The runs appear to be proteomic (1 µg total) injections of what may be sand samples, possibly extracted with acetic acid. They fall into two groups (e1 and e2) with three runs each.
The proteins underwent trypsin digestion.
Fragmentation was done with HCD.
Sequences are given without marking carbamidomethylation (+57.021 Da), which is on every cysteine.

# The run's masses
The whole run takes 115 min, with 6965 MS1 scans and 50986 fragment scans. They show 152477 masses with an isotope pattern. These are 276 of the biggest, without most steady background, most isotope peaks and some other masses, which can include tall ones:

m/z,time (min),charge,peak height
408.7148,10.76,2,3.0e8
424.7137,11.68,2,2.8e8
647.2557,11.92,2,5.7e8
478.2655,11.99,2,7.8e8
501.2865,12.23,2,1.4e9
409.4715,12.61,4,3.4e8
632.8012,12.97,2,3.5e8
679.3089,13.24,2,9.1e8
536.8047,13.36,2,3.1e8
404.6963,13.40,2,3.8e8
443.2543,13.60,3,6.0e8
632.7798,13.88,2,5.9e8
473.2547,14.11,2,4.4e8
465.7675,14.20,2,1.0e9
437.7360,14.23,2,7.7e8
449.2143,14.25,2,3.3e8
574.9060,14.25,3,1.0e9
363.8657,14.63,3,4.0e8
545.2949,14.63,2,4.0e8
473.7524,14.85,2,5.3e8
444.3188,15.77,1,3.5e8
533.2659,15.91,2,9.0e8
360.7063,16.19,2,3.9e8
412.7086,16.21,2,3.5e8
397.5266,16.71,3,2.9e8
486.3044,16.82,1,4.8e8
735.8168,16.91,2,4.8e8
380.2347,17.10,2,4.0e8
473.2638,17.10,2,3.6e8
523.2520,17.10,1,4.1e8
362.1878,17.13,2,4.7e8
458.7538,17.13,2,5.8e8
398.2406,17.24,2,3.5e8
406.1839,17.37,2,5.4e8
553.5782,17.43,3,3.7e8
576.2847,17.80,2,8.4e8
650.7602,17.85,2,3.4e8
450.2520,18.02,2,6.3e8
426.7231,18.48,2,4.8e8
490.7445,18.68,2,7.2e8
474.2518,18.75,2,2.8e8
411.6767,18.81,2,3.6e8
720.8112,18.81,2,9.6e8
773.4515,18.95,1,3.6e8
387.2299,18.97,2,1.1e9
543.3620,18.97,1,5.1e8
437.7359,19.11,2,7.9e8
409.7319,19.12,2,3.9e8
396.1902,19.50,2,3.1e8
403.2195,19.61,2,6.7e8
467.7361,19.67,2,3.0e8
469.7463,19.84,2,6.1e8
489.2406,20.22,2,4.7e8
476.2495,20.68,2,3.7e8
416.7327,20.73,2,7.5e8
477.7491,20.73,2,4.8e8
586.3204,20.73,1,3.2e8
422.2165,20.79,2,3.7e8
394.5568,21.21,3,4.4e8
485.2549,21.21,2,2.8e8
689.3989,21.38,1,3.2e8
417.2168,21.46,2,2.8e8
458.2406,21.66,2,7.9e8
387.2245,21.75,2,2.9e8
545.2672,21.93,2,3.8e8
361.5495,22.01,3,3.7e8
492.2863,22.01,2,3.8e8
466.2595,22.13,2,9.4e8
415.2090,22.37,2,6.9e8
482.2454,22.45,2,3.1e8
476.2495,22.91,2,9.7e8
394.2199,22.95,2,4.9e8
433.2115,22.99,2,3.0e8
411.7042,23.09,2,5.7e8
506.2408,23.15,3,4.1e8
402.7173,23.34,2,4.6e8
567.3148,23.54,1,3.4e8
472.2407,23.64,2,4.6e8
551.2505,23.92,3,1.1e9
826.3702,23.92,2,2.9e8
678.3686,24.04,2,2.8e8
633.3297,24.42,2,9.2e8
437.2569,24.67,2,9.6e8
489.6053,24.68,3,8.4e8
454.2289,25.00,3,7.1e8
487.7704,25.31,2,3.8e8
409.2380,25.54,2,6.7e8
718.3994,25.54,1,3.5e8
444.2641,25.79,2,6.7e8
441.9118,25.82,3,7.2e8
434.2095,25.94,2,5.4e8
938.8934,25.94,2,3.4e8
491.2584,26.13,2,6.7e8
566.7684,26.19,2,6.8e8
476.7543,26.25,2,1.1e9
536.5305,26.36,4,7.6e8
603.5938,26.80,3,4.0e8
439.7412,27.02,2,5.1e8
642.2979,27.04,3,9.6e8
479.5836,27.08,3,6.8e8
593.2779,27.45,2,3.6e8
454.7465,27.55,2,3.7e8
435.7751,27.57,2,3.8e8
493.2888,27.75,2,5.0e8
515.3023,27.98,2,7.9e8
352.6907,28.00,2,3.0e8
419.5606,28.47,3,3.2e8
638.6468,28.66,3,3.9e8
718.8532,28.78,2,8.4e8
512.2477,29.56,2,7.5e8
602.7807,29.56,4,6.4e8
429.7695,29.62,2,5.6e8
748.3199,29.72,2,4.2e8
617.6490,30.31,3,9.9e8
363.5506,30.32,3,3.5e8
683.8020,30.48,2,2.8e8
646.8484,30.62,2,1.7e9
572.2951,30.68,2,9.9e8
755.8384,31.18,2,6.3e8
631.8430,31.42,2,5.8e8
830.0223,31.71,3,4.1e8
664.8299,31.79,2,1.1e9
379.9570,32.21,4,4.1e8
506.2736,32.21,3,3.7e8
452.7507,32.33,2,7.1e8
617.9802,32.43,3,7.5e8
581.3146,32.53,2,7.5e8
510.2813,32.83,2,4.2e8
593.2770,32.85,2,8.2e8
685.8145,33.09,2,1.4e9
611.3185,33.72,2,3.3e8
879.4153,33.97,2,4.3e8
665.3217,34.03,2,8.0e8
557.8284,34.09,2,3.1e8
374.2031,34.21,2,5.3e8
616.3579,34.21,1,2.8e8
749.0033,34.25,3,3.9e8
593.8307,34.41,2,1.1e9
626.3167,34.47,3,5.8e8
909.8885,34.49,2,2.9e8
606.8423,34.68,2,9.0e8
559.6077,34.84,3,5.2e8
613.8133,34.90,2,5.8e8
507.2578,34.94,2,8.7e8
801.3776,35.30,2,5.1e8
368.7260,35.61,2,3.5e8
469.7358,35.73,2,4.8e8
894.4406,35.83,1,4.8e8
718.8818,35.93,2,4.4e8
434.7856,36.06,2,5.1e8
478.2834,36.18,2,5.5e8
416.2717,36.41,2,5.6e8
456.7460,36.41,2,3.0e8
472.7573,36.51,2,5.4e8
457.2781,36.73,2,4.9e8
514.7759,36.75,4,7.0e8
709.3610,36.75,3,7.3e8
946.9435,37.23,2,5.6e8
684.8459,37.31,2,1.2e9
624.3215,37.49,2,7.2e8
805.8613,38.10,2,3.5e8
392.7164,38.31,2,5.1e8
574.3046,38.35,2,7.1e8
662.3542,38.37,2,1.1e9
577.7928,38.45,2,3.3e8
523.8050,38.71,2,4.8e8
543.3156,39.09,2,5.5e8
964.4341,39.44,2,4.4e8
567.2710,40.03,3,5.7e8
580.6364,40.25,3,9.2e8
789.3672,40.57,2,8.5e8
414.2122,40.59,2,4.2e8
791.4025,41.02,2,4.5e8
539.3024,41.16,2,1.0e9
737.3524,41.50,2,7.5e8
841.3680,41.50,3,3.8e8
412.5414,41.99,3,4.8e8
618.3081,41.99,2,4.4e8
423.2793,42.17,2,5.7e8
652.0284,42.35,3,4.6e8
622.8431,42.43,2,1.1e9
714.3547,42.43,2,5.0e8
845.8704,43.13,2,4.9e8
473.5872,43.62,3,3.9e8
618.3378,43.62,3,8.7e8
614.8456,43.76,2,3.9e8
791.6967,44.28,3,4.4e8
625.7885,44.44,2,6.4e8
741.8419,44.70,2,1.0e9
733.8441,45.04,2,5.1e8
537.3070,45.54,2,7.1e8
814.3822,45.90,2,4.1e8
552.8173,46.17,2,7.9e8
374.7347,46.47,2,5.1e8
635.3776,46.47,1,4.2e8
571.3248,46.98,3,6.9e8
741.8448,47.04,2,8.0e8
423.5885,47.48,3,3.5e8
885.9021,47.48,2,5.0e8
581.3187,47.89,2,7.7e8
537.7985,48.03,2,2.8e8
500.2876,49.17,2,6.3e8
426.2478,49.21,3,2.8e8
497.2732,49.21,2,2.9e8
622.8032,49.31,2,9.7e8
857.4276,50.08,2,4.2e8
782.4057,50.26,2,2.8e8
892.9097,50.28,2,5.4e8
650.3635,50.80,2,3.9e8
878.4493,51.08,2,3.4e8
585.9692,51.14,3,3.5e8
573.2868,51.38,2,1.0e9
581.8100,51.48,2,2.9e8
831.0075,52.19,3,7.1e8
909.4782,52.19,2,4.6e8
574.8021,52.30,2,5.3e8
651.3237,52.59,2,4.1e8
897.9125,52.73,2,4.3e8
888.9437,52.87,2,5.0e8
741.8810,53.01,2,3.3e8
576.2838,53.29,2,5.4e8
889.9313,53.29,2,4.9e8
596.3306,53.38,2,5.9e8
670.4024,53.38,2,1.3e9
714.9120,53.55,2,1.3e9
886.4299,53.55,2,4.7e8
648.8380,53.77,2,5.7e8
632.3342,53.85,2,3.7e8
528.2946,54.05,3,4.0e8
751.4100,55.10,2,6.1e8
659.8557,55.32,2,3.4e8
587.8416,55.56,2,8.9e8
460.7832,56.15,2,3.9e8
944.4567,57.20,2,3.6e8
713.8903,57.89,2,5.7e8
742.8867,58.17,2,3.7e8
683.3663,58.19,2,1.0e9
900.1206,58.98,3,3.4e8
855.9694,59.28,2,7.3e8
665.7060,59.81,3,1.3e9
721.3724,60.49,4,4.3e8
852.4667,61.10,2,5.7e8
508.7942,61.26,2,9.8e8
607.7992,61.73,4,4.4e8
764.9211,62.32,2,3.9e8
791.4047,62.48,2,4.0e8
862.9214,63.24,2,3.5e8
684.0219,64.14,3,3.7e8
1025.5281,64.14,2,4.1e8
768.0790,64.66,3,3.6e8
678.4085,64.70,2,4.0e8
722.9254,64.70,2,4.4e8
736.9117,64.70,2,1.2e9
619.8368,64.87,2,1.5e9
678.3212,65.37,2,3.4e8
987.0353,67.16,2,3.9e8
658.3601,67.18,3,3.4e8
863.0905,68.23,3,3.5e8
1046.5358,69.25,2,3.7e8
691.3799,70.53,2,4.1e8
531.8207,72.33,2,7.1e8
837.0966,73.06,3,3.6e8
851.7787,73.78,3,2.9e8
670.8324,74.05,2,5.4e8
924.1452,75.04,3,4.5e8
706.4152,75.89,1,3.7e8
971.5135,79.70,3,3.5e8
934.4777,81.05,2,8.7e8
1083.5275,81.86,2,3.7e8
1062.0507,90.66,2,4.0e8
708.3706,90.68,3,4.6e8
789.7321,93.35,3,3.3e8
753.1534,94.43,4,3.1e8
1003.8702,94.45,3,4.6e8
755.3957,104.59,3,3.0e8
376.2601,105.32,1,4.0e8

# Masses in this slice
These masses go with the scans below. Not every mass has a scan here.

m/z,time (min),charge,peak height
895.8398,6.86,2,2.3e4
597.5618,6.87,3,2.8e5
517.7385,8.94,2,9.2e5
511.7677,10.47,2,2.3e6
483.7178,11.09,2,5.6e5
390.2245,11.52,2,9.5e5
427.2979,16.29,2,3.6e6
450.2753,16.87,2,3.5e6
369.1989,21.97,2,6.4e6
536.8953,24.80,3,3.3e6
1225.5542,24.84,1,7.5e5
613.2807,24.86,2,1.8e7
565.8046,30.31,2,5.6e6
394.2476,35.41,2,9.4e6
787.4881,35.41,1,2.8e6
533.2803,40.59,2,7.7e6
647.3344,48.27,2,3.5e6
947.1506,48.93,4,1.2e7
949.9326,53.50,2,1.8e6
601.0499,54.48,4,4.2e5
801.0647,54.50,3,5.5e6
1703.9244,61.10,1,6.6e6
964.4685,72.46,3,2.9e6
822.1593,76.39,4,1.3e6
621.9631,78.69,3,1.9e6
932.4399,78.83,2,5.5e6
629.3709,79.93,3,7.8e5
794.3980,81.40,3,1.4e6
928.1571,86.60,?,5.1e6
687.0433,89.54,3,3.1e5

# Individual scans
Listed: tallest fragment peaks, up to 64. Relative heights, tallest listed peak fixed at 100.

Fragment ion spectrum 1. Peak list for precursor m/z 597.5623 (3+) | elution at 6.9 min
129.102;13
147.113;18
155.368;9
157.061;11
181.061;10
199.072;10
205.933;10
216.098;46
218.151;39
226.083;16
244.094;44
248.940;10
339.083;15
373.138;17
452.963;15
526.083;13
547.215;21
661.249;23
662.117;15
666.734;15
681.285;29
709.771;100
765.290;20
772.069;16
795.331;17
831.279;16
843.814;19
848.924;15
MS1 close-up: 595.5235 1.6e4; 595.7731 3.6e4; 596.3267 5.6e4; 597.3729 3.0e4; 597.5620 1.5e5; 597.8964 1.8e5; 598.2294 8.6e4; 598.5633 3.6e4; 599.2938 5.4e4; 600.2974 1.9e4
Peak labels: y1 (147.113), y2 (218.151), y6 (681.285), y7 (795.331), y11^2 (661.249), y12^2 (709.771), b2 (244.094), b3 (373.138), y1-H2O (129.102), y13-H2O^2 (765.290), b2-H2O (226.083), a2 (216.098)
Suggested sequence: NEEPNDCHNSCSEAK
ID confidence: very strong, 99%
Runners-up: none

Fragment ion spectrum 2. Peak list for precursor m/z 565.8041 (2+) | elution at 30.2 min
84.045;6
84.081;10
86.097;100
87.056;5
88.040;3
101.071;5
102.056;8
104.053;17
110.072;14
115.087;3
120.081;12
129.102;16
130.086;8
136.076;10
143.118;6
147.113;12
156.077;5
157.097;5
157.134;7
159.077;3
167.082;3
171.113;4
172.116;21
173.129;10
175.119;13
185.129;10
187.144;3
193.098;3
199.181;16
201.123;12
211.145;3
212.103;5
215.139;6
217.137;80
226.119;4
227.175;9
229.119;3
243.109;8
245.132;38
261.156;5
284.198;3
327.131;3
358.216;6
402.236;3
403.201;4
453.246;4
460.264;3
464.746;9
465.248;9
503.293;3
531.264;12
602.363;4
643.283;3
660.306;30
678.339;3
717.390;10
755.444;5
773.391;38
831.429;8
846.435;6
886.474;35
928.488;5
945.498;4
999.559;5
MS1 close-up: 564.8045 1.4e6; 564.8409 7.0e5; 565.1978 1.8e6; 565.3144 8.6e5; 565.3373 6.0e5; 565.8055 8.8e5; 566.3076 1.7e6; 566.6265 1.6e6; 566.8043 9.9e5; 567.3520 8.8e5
Peak labels: y1 (175.119), y3 (403.201), y4 (531.264), y5 (660.306), y6 (773.391), y7 (886.474), y8 (999.559), b2 (245.132), b3 (358.216), y5-NH3 (643.283), a2 (217.137), internal II-CO (199.181), internal II (227.175), internal QN (243.109), imm(E-H2O) (84.045), imm(L/I) (86.097), imm(N) (87.056), imm(Q) (101.071), imm(E) (102.056), imm(M) (104.053)
Suggested sequence: MIILEQNNR
ID confidence: very strong, 99%
Runners-up: none
Likely interfering peptide: LSPNDVNITR [z=2] - b2 (201.123), y4 (503.293), y5 (602.363), y6 (717.390), y7 (831.429), y8 (928.488)

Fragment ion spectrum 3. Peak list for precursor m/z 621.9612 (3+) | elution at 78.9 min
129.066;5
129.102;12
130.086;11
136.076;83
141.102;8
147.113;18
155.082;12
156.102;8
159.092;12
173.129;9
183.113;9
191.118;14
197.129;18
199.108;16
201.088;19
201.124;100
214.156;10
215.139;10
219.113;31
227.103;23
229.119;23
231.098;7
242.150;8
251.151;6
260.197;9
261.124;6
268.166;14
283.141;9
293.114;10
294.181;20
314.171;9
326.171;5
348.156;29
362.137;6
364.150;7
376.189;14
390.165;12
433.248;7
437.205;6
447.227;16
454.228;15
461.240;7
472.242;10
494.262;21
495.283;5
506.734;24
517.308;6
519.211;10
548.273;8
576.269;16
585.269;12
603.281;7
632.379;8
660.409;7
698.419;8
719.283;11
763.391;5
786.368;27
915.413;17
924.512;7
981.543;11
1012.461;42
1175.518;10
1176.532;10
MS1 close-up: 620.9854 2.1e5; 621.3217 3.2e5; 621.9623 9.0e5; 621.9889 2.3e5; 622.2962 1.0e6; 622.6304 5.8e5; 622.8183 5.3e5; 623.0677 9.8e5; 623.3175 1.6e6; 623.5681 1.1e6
Peak labels: y1 (147.113), y2 (294.181), y4 (494.262), y6 (786.368), y7 (915.413), y8 (1012.461), y8^2 (506.734), y9 (1175.518), b2 (229.119), b3 (376.189), b4 (447.227), b5 (576.269), y1-H2O (129.102), y1-NH3 (130.086), a2 (201.124), a5 (548.273), internal FA-CO (191.118), internal PE-CO (199.108), internal AE (201.088), internal FA (219.113), internal PE (227.103), internal YP (261.124), internal EY (293.114), internal AEI (314.171), internal FAE (348.156), internal YEA (364.150), internal YPE (390.165), internal IFAE (461.240), internal PEYE (519.211), imm(Y) (136.076)
Suggested sequence: DIFAEIYPEYEAEFK
ID confidence: very strong, 99%
Runners-up: none

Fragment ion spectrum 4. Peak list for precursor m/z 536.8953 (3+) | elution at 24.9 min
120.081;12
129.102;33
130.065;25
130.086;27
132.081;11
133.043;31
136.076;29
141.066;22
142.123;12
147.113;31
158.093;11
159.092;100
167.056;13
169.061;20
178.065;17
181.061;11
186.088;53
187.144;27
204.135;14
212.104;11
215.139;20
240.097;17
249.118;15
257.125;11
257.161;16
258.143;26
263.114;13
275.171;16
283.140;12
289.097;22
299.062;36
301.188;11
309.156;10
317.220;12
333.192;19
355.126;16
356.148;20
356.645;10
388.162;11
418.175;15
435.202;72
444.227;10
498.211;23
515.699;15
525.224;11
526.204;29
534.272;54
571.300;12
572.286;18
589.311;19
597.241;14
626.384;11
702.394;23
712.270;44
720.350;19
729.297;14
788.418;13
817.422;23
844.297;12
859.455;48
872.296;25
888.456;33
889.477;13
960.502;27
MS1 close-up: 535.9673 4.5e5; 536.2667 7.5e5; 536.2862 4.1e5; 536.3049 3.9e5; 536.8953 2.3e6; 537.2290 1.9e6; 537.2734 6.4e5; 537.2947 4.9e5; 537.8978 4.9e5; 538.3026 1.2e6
Peak labels: y1 (147.113), y2 (275.171), y3 (435.202), y4 (534.272), y5 (720.350), y7^2 (498.211), b6 (729.297), y1-H2O (129.102), y1-NH3 (130.086), y2-H2O (257.161), y2-NH3 (258.143), y3-NH3 (418.175), b3-H2O (388.162), b4-H2O (525.224), b4-NH3 (526.204), b4-H2O^2 (263.114), b5-NH3 (597.241), b6-NH3 (712.270), b6-H2O^2 (356.148), b7-NH3 (872.296), internal CQ (289.097), imm(C(cam)) (133.043), imm(Y) (136.076), imm(W) (159.092)
Suggested sequence: QNYHADCWVCQK
ID confidence: very strong, 99%
Runners-up: none
Likely interfering peptide: ANADIQQWK [z=2] - b2 (186.088), b3 (257.125), y2 (333.192), y4 (589.311), y5 (702.394), y6 (817.422), y7 (888.456)

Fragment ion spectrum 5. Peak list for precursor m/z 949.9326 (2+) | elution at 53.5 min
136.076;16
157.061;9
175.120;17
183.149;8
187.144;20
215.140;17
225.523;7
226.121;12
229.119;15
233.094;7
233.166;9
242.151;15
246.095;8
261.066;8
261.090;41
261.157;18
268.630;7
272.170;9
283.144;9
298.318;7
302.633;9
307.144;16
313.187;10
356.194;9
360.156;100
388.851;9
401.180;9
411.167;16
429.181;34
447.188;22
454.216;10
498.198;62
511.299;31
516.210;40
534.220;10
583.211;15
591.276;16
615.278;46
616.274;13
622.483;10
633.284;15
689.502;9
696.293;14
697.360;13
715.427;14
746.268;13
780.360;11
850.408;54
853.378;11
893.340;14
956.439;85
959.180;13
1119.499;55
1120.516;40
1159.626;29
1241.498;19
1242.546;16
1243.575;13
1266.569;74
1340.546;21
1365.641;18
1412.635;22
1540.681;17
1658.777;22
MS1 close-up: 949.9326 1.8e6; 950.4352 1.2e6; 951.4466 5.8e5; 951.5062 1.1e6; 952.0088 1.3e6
Peak labels: y2 (261.157), y4 (511.299), y6 (697.360), y9 (956.439), y10 (1119.499), y11 (1266.569), y12 (1365.641), b3 (360.156), b4 (447.188), b5 (534.220), b6 (633.284), b7 (780.360), b4-H2O (429.181), b5-H2O (516.210), b6-H2O (615.278), imm(Y) (136.076)
Suggested sequence: [-17.0265]-QFTSSVFYGSDADHINK
ID confidence: very strong, 99%
Runners-up: none

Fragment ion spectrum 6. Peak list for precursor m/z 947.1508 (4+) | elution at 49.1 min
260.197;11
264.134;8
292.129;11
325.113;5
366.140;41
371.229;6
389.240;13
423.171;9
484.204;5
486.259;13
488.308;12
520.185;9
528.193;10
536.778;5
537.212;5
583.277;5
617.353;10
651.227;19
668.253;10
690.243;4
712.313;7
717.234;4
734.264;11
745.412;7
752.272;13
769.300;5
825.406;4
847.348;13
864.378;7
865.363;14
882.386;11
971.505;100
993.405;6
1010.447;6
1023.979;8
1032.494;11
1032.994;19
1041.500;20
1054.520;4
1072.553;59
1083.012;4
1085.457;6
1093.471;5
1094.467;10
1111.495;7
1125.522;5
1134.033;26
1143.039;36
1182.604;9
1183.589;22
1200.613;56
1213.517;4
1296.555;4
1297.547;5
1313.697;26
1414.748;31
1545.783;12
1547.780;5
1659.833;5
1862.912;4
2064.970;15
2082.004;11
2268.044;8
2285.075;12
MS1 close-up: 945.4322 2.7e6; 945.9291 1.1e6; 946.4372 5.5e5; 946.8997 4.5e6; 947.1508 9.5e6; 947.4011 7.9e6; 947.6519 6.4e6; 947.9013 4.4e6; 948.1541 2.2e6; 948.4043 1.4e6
Peak labels: no ion series assigned
Suggested sequence: not identified

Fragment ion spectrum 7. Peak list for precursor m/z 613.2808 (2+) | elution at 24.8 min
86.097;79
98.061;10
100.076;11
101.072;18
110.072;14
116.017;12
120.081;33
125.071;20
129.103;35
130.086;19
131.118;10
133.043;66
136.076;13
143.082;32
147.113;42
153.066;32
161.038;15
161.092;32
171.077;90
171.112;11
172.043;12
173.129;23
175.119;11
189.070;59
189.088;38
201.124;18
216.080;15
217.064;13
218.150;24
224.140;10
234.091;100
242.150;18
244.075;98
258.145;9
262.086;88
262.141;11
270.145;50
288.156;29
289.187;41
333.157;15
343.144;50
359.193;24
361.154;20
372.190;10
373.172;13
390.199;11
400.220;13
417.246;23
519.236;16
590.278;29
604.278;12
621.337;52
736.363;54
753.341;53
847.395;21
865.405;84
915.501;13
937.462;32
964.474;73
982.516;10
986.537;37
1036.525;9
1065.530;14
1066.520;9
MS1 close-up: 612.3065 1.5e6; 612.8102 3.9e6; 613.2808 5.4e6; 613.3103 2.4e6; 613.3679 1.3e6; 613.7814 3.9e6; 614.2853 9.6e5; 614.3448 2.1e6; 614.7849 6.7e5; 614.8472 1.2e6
Peak labels: y1 (147.113), y2 (218.150), y3 (289.187), y4 (417.246), y6 (621.337), y7 (736.363), y8 (865.405), y9 (964.474), y10 (1065.530), b2 (262.086), b3 (361.154), y1-H2O (129.103), y1-NH3 (130.086), y2-NH3 (201.124), y4-NH3 (400.220), y8-H2O (847.395), b2-H2O (244.075), b3-H2O (343.144), a1 (133.043), a2 (234.091), a3 (333.157), p-H2O^2 (604.278), internal AA (143.082), imm(Q) (101.072), imm(F) (120.081)
Suggested sequence: CTVEDGFQAAK
ID confidence: very strong, 99%
Runners-up: none
Likely interfering peptide: TSVAIYAEQDK [z=2] - b2 (189.088), y2 (262.141), b3 (288.156), b4 (359.193), y3 (390.199), y5 (590.278), y6 (753.341), y8 (937.462), y9 (1036.525)

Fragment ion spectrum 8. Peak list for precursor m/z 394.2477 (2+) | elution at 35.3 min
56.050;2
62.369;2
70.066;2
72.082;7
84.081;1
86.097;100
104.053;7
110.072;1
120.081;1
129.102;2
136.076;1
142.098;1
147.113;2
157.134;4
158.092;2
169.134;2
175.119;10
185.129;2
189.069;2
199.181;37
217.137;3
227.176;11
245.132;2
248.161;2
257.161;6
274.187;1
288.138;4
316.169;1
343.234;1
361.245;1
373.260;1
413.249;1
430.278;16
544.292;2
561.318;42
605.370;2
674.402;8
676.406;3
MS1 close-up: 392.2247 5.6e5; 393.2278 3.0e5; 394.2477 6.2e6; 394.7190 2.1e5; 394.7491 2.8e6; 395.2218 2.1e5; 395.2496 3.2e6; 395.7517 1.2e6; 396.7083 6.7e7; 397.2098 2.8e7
Peak labels: y1 (175.119), y2 (274.187), y3 (373.260), y4 (430.278), y5 (561.318), y6 (674.402), b2 (227.176), y1-NH3 (158.092), y2-NH3 (257.161), y4-NH3 (413.249), y5-NH3 (544.292), a2 (199.181), internal MG (189.069), internal LM-CO (217.137), internal LM (245.132), internal MGV (288.138), imm(V) (72.082), imm(L/I) (86.097), imm(M) (104.053)
Suggested sequence: LLMGVVR
ID confidence: very strong, 99%
Runners-up: none

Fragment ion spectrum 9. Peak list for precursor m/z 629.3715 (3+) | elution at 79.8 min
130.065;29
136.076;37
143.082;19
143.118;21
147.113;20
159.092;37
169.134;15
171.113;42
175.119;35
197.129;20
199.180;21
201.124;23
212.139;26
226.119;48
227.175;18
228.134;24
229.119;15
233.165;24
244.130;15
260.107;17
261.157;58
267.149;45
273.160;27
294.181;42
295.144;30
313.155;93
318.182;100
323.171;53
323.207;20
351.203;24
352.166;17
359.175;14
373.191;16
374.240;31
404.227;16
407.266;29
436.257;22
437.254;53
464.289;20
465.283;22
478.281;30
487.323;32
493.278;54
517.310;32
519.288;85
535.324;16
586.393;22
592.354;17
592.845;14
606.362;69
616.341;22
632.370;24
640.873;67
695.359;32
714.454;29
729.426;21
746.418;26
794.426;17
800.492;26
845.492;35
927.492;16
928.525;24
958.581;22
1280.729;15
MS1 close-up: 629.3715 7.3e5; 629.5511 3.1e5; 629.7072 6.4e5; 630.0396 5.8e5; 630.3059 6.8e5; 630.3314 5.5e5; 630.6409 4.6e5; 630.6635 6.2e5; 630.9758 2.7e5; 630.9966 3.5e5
Peak labels: y1 (147.113), y2 (261.157), y3 (374.240), y4 (487.323), y5 (586.393), y6 (714.454), y7 (845.492), y8 (958.581), y10^2 (592.354), y11 (1280.729), y11^2 (640.873), b2 (143.082), b6 (493.278), b7 (606.362), b10 (928.525), y2-NH3 (244.130), a6 (465.283), internal AGP (226.119), internal PPV (294.181), internal PPQ (323.171), internal GPPV (351.203), internal MQV (359.175), internal QLM (373.191), internal PPVI (407.266), internal IPPQ (436.257), internal PPQLMQ (695.359)
Suggested sequence: AAGPPVIPPQLMQVLLNK
ID confidence: very strong, 99%
Runners-up: none

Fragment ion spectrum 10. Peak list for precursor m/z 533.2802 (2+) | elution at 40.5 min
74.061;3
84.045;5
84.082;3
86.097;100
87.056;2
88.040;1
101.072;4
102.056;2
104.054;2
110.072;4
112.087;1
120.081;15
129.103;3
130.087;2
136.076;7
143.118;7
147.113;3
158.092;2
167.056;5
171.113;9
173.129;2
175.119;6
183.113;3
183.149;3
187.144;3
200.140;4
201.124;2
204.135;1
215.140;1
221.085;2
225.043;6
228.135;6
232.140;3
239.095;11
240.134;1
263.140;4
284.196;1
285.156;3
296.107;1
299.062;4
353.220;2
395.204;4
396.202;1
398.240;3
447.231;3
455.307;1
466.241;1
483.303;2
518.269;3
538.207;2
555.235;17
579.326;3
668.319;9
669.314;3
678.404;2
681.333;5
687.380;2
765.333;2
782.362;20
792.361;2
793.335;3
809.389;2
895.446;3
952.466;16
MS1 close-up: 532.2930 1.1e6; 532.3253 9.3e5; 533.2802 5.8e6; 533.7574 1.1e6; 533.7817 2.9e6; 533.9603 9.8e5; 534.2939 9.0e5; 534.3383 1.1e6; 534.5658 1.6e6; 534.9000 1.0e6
Peak labels: y1 (175.119), y2 (232.140), y3 (395.204), y4 (555.235), y5 (668.319), y6 (782.362), y7 (895.446), y8 (952.466), b2 (171.113), b3 (284.196), b4 (398.240), y1-NH3 (158.092), y4-NH3 (538.207), y6-NH3 (765.333), a2 (143.118), internal IN-CO (200.140), internal IN (228.135), internal GIN (285.156), imm(L/I) (86.097), imm(N) (87.056), imm(R-NH3) (112.087), imm(Y) (136.076)
Suggested sequence: IGINICYGR
ID confidence: very strong, 99%
Runners-up: none

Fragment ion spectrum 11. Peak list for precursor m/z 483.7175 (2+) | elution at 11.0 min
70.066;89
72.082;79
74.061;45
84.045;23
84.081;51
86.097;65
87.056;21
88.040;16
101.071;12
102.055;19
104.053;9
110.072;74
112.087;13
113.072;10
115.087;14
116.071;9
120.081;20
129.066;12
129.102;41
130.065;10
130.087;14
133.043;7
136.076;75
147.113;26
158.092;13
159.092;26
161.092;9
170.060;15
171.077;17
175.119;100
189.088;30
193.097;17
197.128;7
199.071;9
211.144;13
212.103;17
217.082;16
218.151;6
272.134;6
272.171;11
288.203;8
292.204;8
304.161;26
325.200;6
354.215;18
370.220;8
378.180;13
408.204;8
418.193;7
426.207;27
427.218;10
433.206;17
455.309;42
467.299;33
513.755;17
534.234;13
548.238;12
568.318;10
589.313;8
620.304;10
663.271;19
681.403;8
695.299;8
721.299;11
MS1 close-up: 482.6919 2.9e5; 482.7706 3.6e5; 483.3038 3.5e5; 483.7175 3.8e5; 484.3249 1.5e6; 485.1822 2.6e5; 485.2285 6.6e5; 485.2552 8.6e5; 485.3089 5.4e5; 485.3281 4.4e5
Peak labels: y1 (175.119), y2 (304.161), y3 (433.206), y4 (548.238), y5 (695.299), y6^2 (426.207), b2 (272.134), b4 (534.234), b5 (663.271), y1-NH3 (158.092), a1 (88.040), imm(E-H2O) (84.045), imm(E) (102.055), imm(R-NH3) (112.087), imm(F) (120.081)
Suggested sequence: DRFDEER
ID confidence: very strong, 99%
Runners-up: none

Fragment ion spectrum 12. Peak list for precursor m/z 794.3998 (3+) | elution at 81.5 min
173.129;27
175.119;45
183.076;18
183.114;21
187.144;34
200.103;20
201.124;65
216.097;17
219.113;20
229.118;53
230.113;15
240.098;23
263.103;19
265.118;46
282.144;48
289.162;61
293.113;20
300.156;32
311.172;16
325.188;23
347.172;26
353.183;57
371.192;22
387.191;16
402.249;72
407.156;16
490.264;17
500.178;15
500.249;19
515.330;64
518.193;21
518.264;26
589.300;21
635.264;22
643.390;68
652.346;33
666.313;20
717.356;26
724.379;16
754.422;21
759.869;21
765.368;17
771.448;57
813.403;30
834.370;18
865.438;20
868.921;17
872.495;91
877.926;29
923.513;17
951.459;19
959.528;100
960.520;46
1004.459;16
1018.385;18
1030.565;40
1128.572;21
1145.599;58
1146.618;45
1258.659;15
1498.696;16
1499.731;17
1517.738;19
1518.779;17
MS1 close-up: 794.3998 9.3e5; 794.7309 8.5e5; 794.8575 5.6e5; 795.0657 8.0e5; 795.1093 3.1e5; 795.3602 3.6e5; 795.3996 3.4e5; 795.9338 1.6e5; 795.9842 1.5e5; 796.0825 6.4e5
Peak labels: y1 (175.119), y2 (289.162), y3 (402.249), y4 (515.330), y5 (643.390), y6 (771.448), y7 (872.495), y8 (959.528), y9 (1030.565), y10 (1145.599), b2 (229.118), b3 (300.156), b4 (371.192), b5 (518.264), b6 (589.300), b7 (717.356), y6-NH3 (754.422), y10-NH3 (1128.572), b3-H2O (282.144), b4-H2O (353.183), b5-H2O (500.249), a2 (201.124), a5 (490.264), internal AQ (200.103), internal AF (219.113), internal TQ (230.113), internal FAQ (347.172), internal LDAS (387.191), internal FGSD (407.156)
Suggested sequence: EVAAFAQFGSDLDASTQQLLNR
ID confidence: very strong, 99%
Runners-up: none

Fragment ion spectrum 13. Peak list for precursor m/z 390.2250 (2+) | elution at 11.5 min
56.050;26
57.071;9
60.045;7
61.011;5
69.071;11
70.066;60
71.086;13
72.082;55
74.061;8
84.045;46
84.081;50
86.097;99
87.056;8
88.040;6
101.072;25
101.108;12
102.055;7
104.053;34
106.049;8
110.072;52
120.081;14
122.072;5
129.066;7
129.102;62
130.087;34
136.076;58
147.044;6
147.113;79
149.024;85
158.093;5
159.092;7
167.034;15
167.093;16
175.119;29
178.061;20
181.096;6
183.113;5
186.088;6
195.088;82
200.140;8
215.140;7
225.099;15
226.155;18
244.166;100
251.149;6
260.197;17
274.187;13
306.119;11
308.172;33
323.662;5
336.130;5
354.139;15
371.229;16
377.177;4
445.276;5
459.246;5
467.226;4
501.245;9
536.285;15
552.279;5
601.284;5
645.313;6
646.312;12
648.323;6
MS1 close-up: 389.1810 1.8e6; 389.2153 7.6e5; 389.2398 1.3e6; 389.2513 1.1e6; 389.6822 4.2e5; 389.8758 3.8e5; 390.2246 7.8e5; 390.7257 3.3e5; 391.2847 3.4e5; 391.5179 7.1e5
Peak labels: y1 (147.113), y2 (244.166), b2 (195.088), b3 (308.172), b5 (536.285), y1-H2O (129.102), y1-NH3 (130.087), y2-H2O (226.155), a2 (167.093), internal HL (251.149), imm(P) (70.066), imm(K-NH3) (84.081), imm(L/I) (86.097), imm(D) (88.040), imm(K) (101.108), imm(H) (110.072)
Suggested sequence: GHLLDPK
ID confidence: moderate, 80%
Runners-up: none

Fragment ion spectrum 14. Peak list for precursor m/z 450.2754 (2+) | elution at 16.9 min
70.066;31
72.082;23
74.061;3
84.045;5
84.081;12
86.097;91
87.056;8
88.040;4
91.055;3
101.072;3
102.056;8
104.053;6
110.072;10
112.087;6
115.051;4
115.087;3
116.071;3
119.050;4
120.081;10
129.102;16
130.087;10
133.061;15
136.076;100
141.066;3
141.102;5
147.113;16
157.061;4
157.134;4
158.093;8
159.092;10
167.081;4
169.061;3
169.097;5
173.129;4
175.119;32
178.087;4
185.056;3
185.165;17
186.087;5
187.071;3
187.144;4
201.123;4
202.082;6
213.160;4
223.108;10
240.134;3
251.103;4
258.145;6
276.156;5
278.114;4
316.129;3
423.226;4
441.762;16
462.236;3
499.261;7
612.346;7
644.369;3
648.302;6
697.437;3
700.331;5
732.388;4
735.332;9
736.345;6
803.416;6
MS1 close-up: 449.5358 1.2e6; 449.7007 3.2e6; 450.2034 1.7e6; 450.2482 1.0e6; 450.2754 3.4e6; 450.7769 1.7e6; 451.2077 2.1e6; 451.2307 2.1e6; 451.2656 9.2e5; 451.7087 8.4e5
Peak labels: y1 (175.119), y5 (644.369), b4 (499.261), b5 (612.346), y1-NH3 (158.093), p-NH3^2 (441.762), imm(V) (72.082), imm(E-H2O) (84.045), imm(L/I) (86.097), imm(N) (87.056), imm(E) (102.056), imm(R-NH3) (112.087)
Suggested sequence: RVENLLR
ID confidence: strong, 95%
Runners-up: none

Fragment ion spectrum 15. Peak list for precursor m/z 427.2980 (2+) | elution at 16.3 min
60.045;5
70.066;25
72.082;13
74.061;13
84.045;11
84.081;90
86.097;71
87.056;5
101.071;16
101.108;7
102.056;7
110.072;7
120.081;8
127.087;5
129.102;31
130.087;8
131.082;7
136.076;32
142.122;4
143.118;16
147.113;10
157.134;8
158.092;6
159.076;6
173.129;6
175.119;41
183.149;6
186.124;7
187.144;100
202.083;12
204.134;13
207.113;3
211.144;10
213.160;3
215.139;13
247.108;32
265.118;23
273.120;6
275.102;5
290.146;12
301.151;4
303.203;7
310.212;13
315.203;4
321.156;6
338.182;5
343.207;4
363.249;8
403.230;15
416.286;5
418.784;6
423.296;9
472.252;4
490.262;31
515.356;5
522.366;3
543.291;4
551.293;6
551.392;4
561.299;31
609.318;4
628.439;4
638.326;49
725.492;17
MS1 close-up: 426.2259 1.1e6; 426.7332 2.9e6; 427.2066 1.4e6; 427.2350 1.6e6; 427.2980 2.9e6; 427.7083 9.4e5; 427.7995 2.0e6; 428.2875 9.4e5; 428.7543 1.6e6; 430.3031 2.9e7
Peak labels: y1 (147.113), y2 (204.134), y3 (303.203), y4 (416.286), y5 (515.356), y6 (628.439), y7 (725.492), y7^2 (363.249), b5 (551.392), y1-H2O (129.102), y1-NH3 (130.087), y2-H2O (186.124), b4-NH3^2 (211.144), a1 (101.108), p-NH3^2 (418.784), internal PLV (310.212), internal PLVI (423.296), internal PLVIV (522.366), imm(P) (70.066), imm(V) (72.082), imm(K-NH3) (84.081), imm(L/I) (86.097)
Suggested sequence: KPLVIVGK
ID confidence: very strong, 99%
Runners-up: none

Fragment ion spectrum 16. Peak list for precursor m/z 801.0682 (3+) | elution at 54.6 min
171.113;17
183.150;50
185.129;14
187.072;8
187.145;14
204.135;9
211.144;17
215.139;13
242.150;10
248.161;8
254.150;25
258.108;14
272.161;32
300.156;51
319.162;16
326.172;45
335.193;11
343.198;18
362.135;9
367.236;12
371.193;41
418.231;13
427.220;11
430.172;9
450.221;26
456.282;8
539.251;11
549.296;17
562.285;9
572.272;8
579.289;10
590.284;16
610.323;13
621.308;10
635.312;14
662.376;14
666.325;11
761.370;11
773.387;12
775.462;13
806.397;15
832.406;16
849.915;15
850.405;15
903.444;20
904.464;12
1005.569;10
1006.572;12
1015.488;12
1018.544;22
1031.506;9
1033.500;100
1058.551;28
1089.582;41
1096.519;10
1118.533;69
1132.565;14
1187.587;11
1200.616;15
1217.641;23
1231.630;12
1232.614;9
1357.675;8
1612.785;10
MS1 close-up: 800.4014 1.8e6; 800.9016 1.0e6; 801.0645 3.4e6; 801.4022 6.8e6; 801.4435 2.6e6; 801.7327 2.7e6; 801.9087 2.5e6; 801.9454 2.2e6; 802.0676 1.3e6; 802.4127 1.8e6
Peak labels: y2 (248.161), y5 (610.323), y6 (773.387), y8 (1033.500), y14^2 (806.397), y15^2 (849.915), b2 (211.144), b3 (326.172), b4 (427.220), b5 (590.284), b11 (1132.565), b12^2 (635.312), y8-H2O (1015.488), b5-H2O (572.272), a2 (183.150), a5 (562.285), internal PASSHV (579.289)
Suggested sequence: PLDTYISPASSHVPYYSFQTK
ID confidence: strong, 90%
Runners-up: none

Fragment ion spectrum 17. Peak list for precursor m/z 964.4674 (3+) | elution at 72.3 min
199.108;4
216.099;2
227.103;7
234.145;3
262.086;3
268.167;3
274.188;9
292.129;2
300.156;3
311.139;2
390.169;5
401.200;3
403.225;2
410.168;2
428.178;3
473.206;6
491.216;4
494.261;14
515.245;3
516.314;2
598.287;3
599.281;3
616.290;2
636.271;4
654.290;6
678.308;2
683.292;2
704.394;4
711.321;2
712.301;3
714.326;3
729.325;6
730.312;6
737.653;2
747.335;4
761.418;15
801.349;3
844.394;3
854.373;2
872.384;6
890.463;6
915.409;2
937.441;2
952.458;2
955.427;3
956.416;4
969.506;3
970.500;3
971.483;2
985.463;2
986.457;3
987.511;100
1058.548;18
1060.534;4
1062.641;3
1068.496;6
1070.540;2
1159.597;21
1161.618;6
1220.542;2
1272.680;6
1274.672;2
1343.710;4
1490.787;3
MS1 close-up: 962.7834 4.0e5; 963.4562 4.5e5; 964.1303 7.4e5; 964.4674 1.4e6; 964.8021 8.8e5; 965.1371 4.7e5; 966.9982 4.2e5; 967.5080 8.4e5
Peak labels: y2 (274.188), y3 (403.225), y4 (516.314), y6 (704.394), y7 (761.418), y8 (890.463), y9 (987.511), y9^2 (494.261), y10 (1058.548), y11 (1159.597), y12 (1272.680), y13 (1343.710), y14 (1490.787), b3 (300.156), b4 (401.200), b5 (515.245), b6 (616.290), b7 (747.335), b8 (844.394), y9-H2O (969.506), y9-NH3 (970.500), b6-H2O (598.287), b7-H2O (729.325), b7-NH3 (730.312), b9-H2O (955.427), b9-NH3 (956.416), internal PE-CO (199.108), internal TN (216.099), internal PE (227.103), internal YF (311.139), internal PEY (390.169), internal PEYT (491.216), internal PEYTYF (801.349)
Suggested sequence: GIETNTMPEYTYFALTAPEGSTIEVR selected as M+1
ID confidence: very strong, 99%
Runners-up: none

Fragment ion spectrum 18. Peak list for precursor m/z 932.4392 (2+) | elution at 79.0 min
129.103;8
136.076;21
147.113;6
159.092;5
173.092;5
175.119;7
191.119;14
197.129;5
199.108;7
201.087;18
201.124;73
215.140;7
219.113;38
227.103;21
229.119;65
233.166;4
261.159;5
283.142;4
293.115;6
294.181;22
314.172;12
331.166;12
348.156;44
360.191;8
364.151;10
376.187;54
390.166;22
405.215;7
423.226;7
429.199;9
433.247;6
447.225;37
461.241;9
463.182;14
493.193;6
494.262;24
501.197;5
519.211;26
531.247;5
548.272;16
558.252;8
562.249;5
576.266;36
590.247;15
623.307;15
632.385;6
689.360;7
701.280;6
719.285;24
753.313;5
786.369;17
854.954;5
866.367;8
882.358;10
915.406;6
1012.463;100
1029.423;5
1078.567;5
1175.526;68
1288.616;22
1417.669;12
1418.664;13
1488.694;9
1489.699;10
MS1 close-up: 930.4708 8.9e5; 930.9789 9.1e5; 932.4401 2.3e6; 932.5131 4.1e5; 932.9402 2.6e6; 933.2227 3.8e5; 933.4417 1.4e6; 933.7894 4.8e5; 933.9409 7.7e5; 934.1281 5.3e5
The same neutral mass as scan 3, at another charge and at about the same time. Recurring here: that scan's b5, y1, y2, y4, y6, y7, y8 and y9.
Peak labels: y1 (147.113), y2 (294.181), y3 (423.226), y4 (494.262), y5 (623.307), y6 (786.369), y7 (915.406), y8 (1012.463), y9 (1175.526), y10 (1288.616), y11 (1417.669), y12 (1488.694), b2 (229.119), b3 (376.187), b4 (447.225), b5 (576.266), b6 (689.360), y1-H2O (129.103), y3-H2O (405.215), b5-H2O (558.252), a2 (201.124), a5 (548.272), internal AE-CO (173.092), internal FA-CO (191.119), internal PE-CO (199.108), internal AE (201.087), internal FA (219.113), internal PE (227.103), internal IF-CO (233.166), internal IF (261.159), internal EY (293.115), internal AEI (314.172), internal FAE (348.156), internal YEA (364.151), internal YPE (390.166), internal IFAE (461.241), internal EYEA (493.193), internal PEYE (519.211), internal PEYEA (590.247), internal PEYEAE (719.285), imm(Y) (136.076), y11 iso1 (1418.664), y12 iso1 (1489.699)
Suggested sequence: DIFAEIYPEYEAEFK
ID confidence: very strong, 99%
Runners-up: none

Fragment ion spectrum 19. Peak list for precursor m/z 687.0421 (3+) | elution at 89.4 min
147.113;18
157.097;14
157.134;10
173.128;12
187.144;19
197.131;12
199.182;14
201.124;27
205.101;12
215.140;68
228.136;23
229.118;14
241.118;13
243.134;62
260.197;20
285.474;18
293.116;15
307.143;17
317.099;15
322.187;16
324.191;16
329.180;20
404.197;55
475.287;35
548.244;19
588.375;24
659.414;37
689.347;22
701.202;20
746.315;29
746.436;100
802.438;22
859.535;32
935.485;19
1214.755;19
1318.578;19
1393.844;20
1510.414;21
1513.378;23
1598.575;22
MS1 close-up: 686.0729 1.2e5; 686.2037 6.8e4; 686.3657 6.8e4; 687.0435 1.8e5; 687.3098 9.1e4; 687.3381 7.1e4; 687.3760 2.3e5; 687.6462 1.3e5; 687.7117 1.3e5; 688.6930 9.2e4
Peak labels: y1 (147.113), y2 (260.197), y4 (475.287), y5 (588.375), y6 (659.414), y7 (746.436), y8 (859.535), b2 (243.134), b3-H2O (324.191), a2 (215.140), internal LS-CO (173.128), internal LS (201.124), internal NL (228.136), internal LTN (329.180)
Suggested sequence: ELVPNGFSDQLLSALTNLK
ID confidence: strong, 90%
Runners-up: none

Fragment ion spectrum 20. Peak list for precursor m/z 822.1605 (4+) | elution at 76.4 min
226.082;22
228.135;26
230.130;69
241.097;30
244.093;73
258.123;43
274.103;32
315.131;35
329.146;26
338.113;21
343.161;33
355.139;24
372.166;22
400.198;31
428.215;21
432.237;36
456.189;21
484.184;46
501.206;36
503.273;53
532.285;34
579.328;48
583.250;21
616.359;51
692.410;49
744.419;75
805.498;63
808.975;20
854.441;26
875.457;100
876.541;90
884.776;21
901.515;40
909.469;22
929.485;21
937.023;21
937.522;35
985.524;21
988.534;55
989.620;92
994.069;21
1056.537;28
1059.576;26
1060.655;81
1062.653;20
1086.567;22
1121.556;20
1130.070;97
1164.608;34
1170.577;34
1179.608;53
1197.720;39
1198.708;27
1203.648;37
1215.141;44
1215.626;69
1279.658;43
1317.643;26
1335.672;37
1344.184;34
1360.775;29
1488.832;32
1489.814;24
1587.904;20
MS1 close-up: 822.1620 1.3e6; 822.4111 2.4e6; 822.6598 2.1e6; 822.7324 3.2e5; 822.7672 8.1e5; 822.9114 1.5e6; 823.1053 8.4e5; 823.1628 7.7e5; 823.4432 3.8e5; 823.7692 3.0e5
Peak labels: y4 (579.328), y5 (692.410), y6 (805.498), y7 (876.541), y8 (989.620), y9 (1060.655), y10 (1197.720), y11 (1360.775), y12 (1488.832), y13 (1587.904), y16^2 (985.524), y18^2 (1086.567), y19^2 (1130.070), y20^2 (1179.608), y21^2 (1215.141), y22^2 (1279.658), b2 (258.123), b3 (372.166), b4 (501.206), y19-NH3^2 (1121.556), b3-NH3 (355.139), b4-NH3 (484.184), b5-NH3 (583.250), a2 (230.130), internal NE-H2O (226.082), internal VQ (228.135), internal NE (244.093), internal ANE (315.131), internal QEA (329.146), internal NEV (343.161), internal VQEA (428.215)
Suggested sequence: WANEVQEAVSSDNHMVQYHALALLYQIR
ID confidence: very strong, 99%
Runners-up: none
Likely interfering peptide: VLLFNFNTTAFEVK [z=2] - y8 (909.469), y9 (1056.537), y10 (1170.577), y11 (1317.643)

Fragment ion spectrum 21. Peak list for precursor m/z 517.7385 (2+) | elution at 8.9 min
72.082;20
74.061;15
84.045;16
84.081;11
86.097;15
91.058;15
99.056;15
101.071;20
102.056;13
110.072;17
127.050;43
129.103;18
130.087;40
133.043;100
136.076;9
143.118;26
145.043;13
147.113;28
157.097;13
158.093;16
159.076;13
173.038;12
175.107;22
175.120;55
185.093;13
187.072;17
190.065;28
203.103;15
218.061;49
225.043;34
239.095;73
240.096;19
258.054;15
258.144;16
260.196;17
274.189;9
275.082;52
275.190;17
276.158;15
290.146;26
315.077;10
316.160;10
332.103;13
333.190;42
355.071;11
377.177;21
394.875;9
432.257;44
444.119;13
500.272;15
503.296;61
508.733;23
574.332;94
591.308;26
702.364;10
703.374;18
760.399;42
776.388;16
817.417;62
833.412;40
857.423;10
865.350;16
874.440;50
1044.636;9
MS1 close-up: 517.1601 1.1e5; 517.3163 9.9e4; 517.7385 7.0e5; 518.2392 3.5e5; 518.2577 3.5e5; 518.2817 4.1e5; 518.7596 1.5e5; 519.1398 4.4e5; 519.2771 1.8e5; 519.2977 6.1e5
Peak labels: y1 (175.120), y3 (333.190), y4 (432.257), y5 (503.296), y6 (574.332), y7 (703.374), y8 (760.399), y9 (817.417), y10 (874.440), b2 (218.061), b3 (275.082), b4 (332.103), y1-NH3 (158.093), y3-NH3 (316.160), a1 (133.043), a2 (190.065), p-H2O^2 (508.733), internal SA (159.076), internal GE (187.072), internal AVS (258.144), imm(V) (72.082), imm(E-H2O) (84.045), imm(E) (102.056)
Suggested sequence: CGGGEAAVSAR
ID confidence: very strong, 99%
Runners-up: none

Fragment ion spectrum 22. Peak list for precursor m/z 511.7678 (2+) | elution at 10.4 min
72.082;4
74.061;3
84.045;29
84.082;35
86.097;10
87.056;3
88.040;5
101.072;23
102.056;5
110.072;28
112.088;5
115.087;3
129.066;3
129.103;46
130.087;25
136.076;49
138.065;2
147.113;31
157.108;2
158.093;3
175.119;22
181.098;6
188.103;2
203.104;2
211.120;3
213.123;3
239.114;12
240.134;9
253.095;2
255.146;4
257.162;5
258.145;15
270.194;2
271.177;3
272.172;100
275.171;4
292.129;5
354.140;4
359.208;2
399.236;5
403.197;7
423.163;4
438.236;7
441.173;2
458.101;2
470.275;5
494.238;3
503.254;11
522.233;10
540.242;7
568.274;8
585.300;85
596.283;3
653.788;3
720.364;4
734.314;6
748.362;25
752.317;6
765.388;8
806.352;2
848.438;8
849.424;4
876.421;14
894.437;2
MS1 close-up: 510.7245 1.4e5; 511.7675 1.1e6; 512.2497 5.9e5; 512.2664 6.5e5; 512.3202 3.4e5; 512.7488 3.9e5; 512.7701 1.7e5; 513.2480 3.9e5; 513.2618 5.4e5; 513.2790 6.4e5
Peak labels: y1 (147.113), y2 (275.171), y3 (438.236), b2 (270.194), b3 (399.236), b4 (470.275), b5 (585.300), b6 (748.362), b7 (876.421), y1-H2O (129.103), y1-NH3 (130.087), y2-H2O (257.162), y2-NH3 (258.145), b5-NH3 (568.274), a6 (720.364), p-NH3^2 (503.254), imm(E-H2O) (84.045), imm(K-NH3) (84.082), imm(L/I) (86.097), imm(D) (88.040), imm(Q) (101.072), imm(E) (102.056), imm(R-NH3) (112.088), imm(Y) (136.076)
Suggested sequence: RLEADYQK
ID confidence: very strong, 99%
Runners-up: none

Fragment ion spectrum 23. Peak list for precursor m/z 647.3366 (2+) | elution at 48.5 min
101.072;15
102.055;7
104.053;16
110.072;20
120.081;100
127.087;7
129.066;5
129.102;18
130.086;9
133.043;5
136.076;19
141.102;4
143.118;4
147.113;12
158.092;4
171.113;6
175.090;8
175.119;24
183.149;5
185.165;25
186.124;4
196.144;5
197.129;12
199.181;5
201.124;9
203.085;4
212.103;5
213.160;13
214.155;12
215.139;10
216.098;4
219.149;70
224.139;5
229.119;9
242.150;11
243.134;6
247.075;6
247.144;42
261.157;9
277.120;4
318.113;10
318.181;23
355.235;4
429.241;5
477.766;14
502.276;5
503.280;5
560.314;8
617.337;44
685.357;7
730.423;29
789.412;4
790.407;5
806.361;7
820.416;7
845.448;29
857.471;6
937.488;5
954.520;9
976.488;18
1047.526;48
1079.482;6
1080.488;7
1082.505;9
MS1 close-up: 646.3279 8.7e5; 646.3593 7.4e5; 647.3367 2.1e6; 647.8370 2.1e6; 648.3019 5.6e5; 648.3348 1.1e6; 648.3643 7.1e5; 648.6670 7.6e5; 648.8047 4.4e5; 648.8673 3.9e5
Peak labels: y1 (175.119), y5 (560.314), y6 (617.337), y7 (730.423), y8 (845.448), y9 (976.488), y10 (1047.526), b2 (247.144), b3 (318.181), y1-NH3 (158.092), a2 (219.149), internal VA-CO (143.118), internal VA (171.113), internal AM-CO (175.090), internal DL-CO (201.124), internal AM (203.085), internal TN (216.098), internal DL (229.119), internal MD (247.075), internal AMD (318.113), imm(M) (104.053), imm(F) (120.081)
Suggested sequence: FVAMDLGGTNLR
ID confidence: very strong, 99%
Runners-up: none

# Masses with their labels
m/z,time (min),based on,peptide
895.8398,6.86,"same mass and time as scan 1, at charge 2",NEEPNDCHNSCSEAK
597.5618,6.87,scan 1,NEEPNDCHNSCSEAK
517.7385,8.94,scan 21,CGGGEAAVSAR
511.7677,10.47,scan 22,RLEADYQK
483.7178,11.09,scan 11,DRFDEER
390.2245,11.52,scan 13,GHLLDPK (uncertain)
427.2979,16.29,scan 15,KPLVIVGK
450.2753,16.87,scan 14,RVENLLR
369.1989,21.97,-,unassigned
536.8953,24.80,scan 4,QNYHADCWVCQK
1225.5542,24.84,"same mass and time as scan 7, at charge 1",CTVEDGFQAAK
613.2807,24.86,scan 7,CTVEDGFQAAK
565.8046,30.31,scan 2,MIILEQNNR
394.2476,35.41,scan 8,LLMGVVR
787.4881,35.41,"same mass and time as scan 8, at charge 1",LLMGVVR
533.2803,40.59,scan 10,IGINICYGR
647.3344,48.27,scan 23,FVAMDLGGTNLR
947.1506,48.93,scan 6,unassigned
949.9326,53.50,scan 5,[-17.0265]-QFTSSVFYGSDADHINK
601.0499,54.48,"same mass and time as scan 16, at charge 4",PLDTYISPASSHVPYYSFQTK
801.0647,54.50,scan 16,PLDTYISPASSHVPYYSFQTK
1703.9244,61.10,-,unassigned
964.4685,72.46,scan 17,GIETNTMPEYTYFALTAPEGSTIEVR selected as M+1
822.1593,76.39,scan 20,WANEVQEAVSSDNHMVQYHALALLYQIR
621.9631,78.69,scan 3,DIFAEIYPEYEAEFK
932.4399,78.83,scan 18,DIFAEIYPEYEAEFK
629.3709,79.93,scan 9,AAGPPVIPPQLMQVLLNK
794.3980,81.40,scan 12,EVAAFAQFGSDLDASTQQLLNR
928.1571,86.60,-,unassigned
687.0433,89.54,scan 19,ELVPNGFSDQLLSALTNLK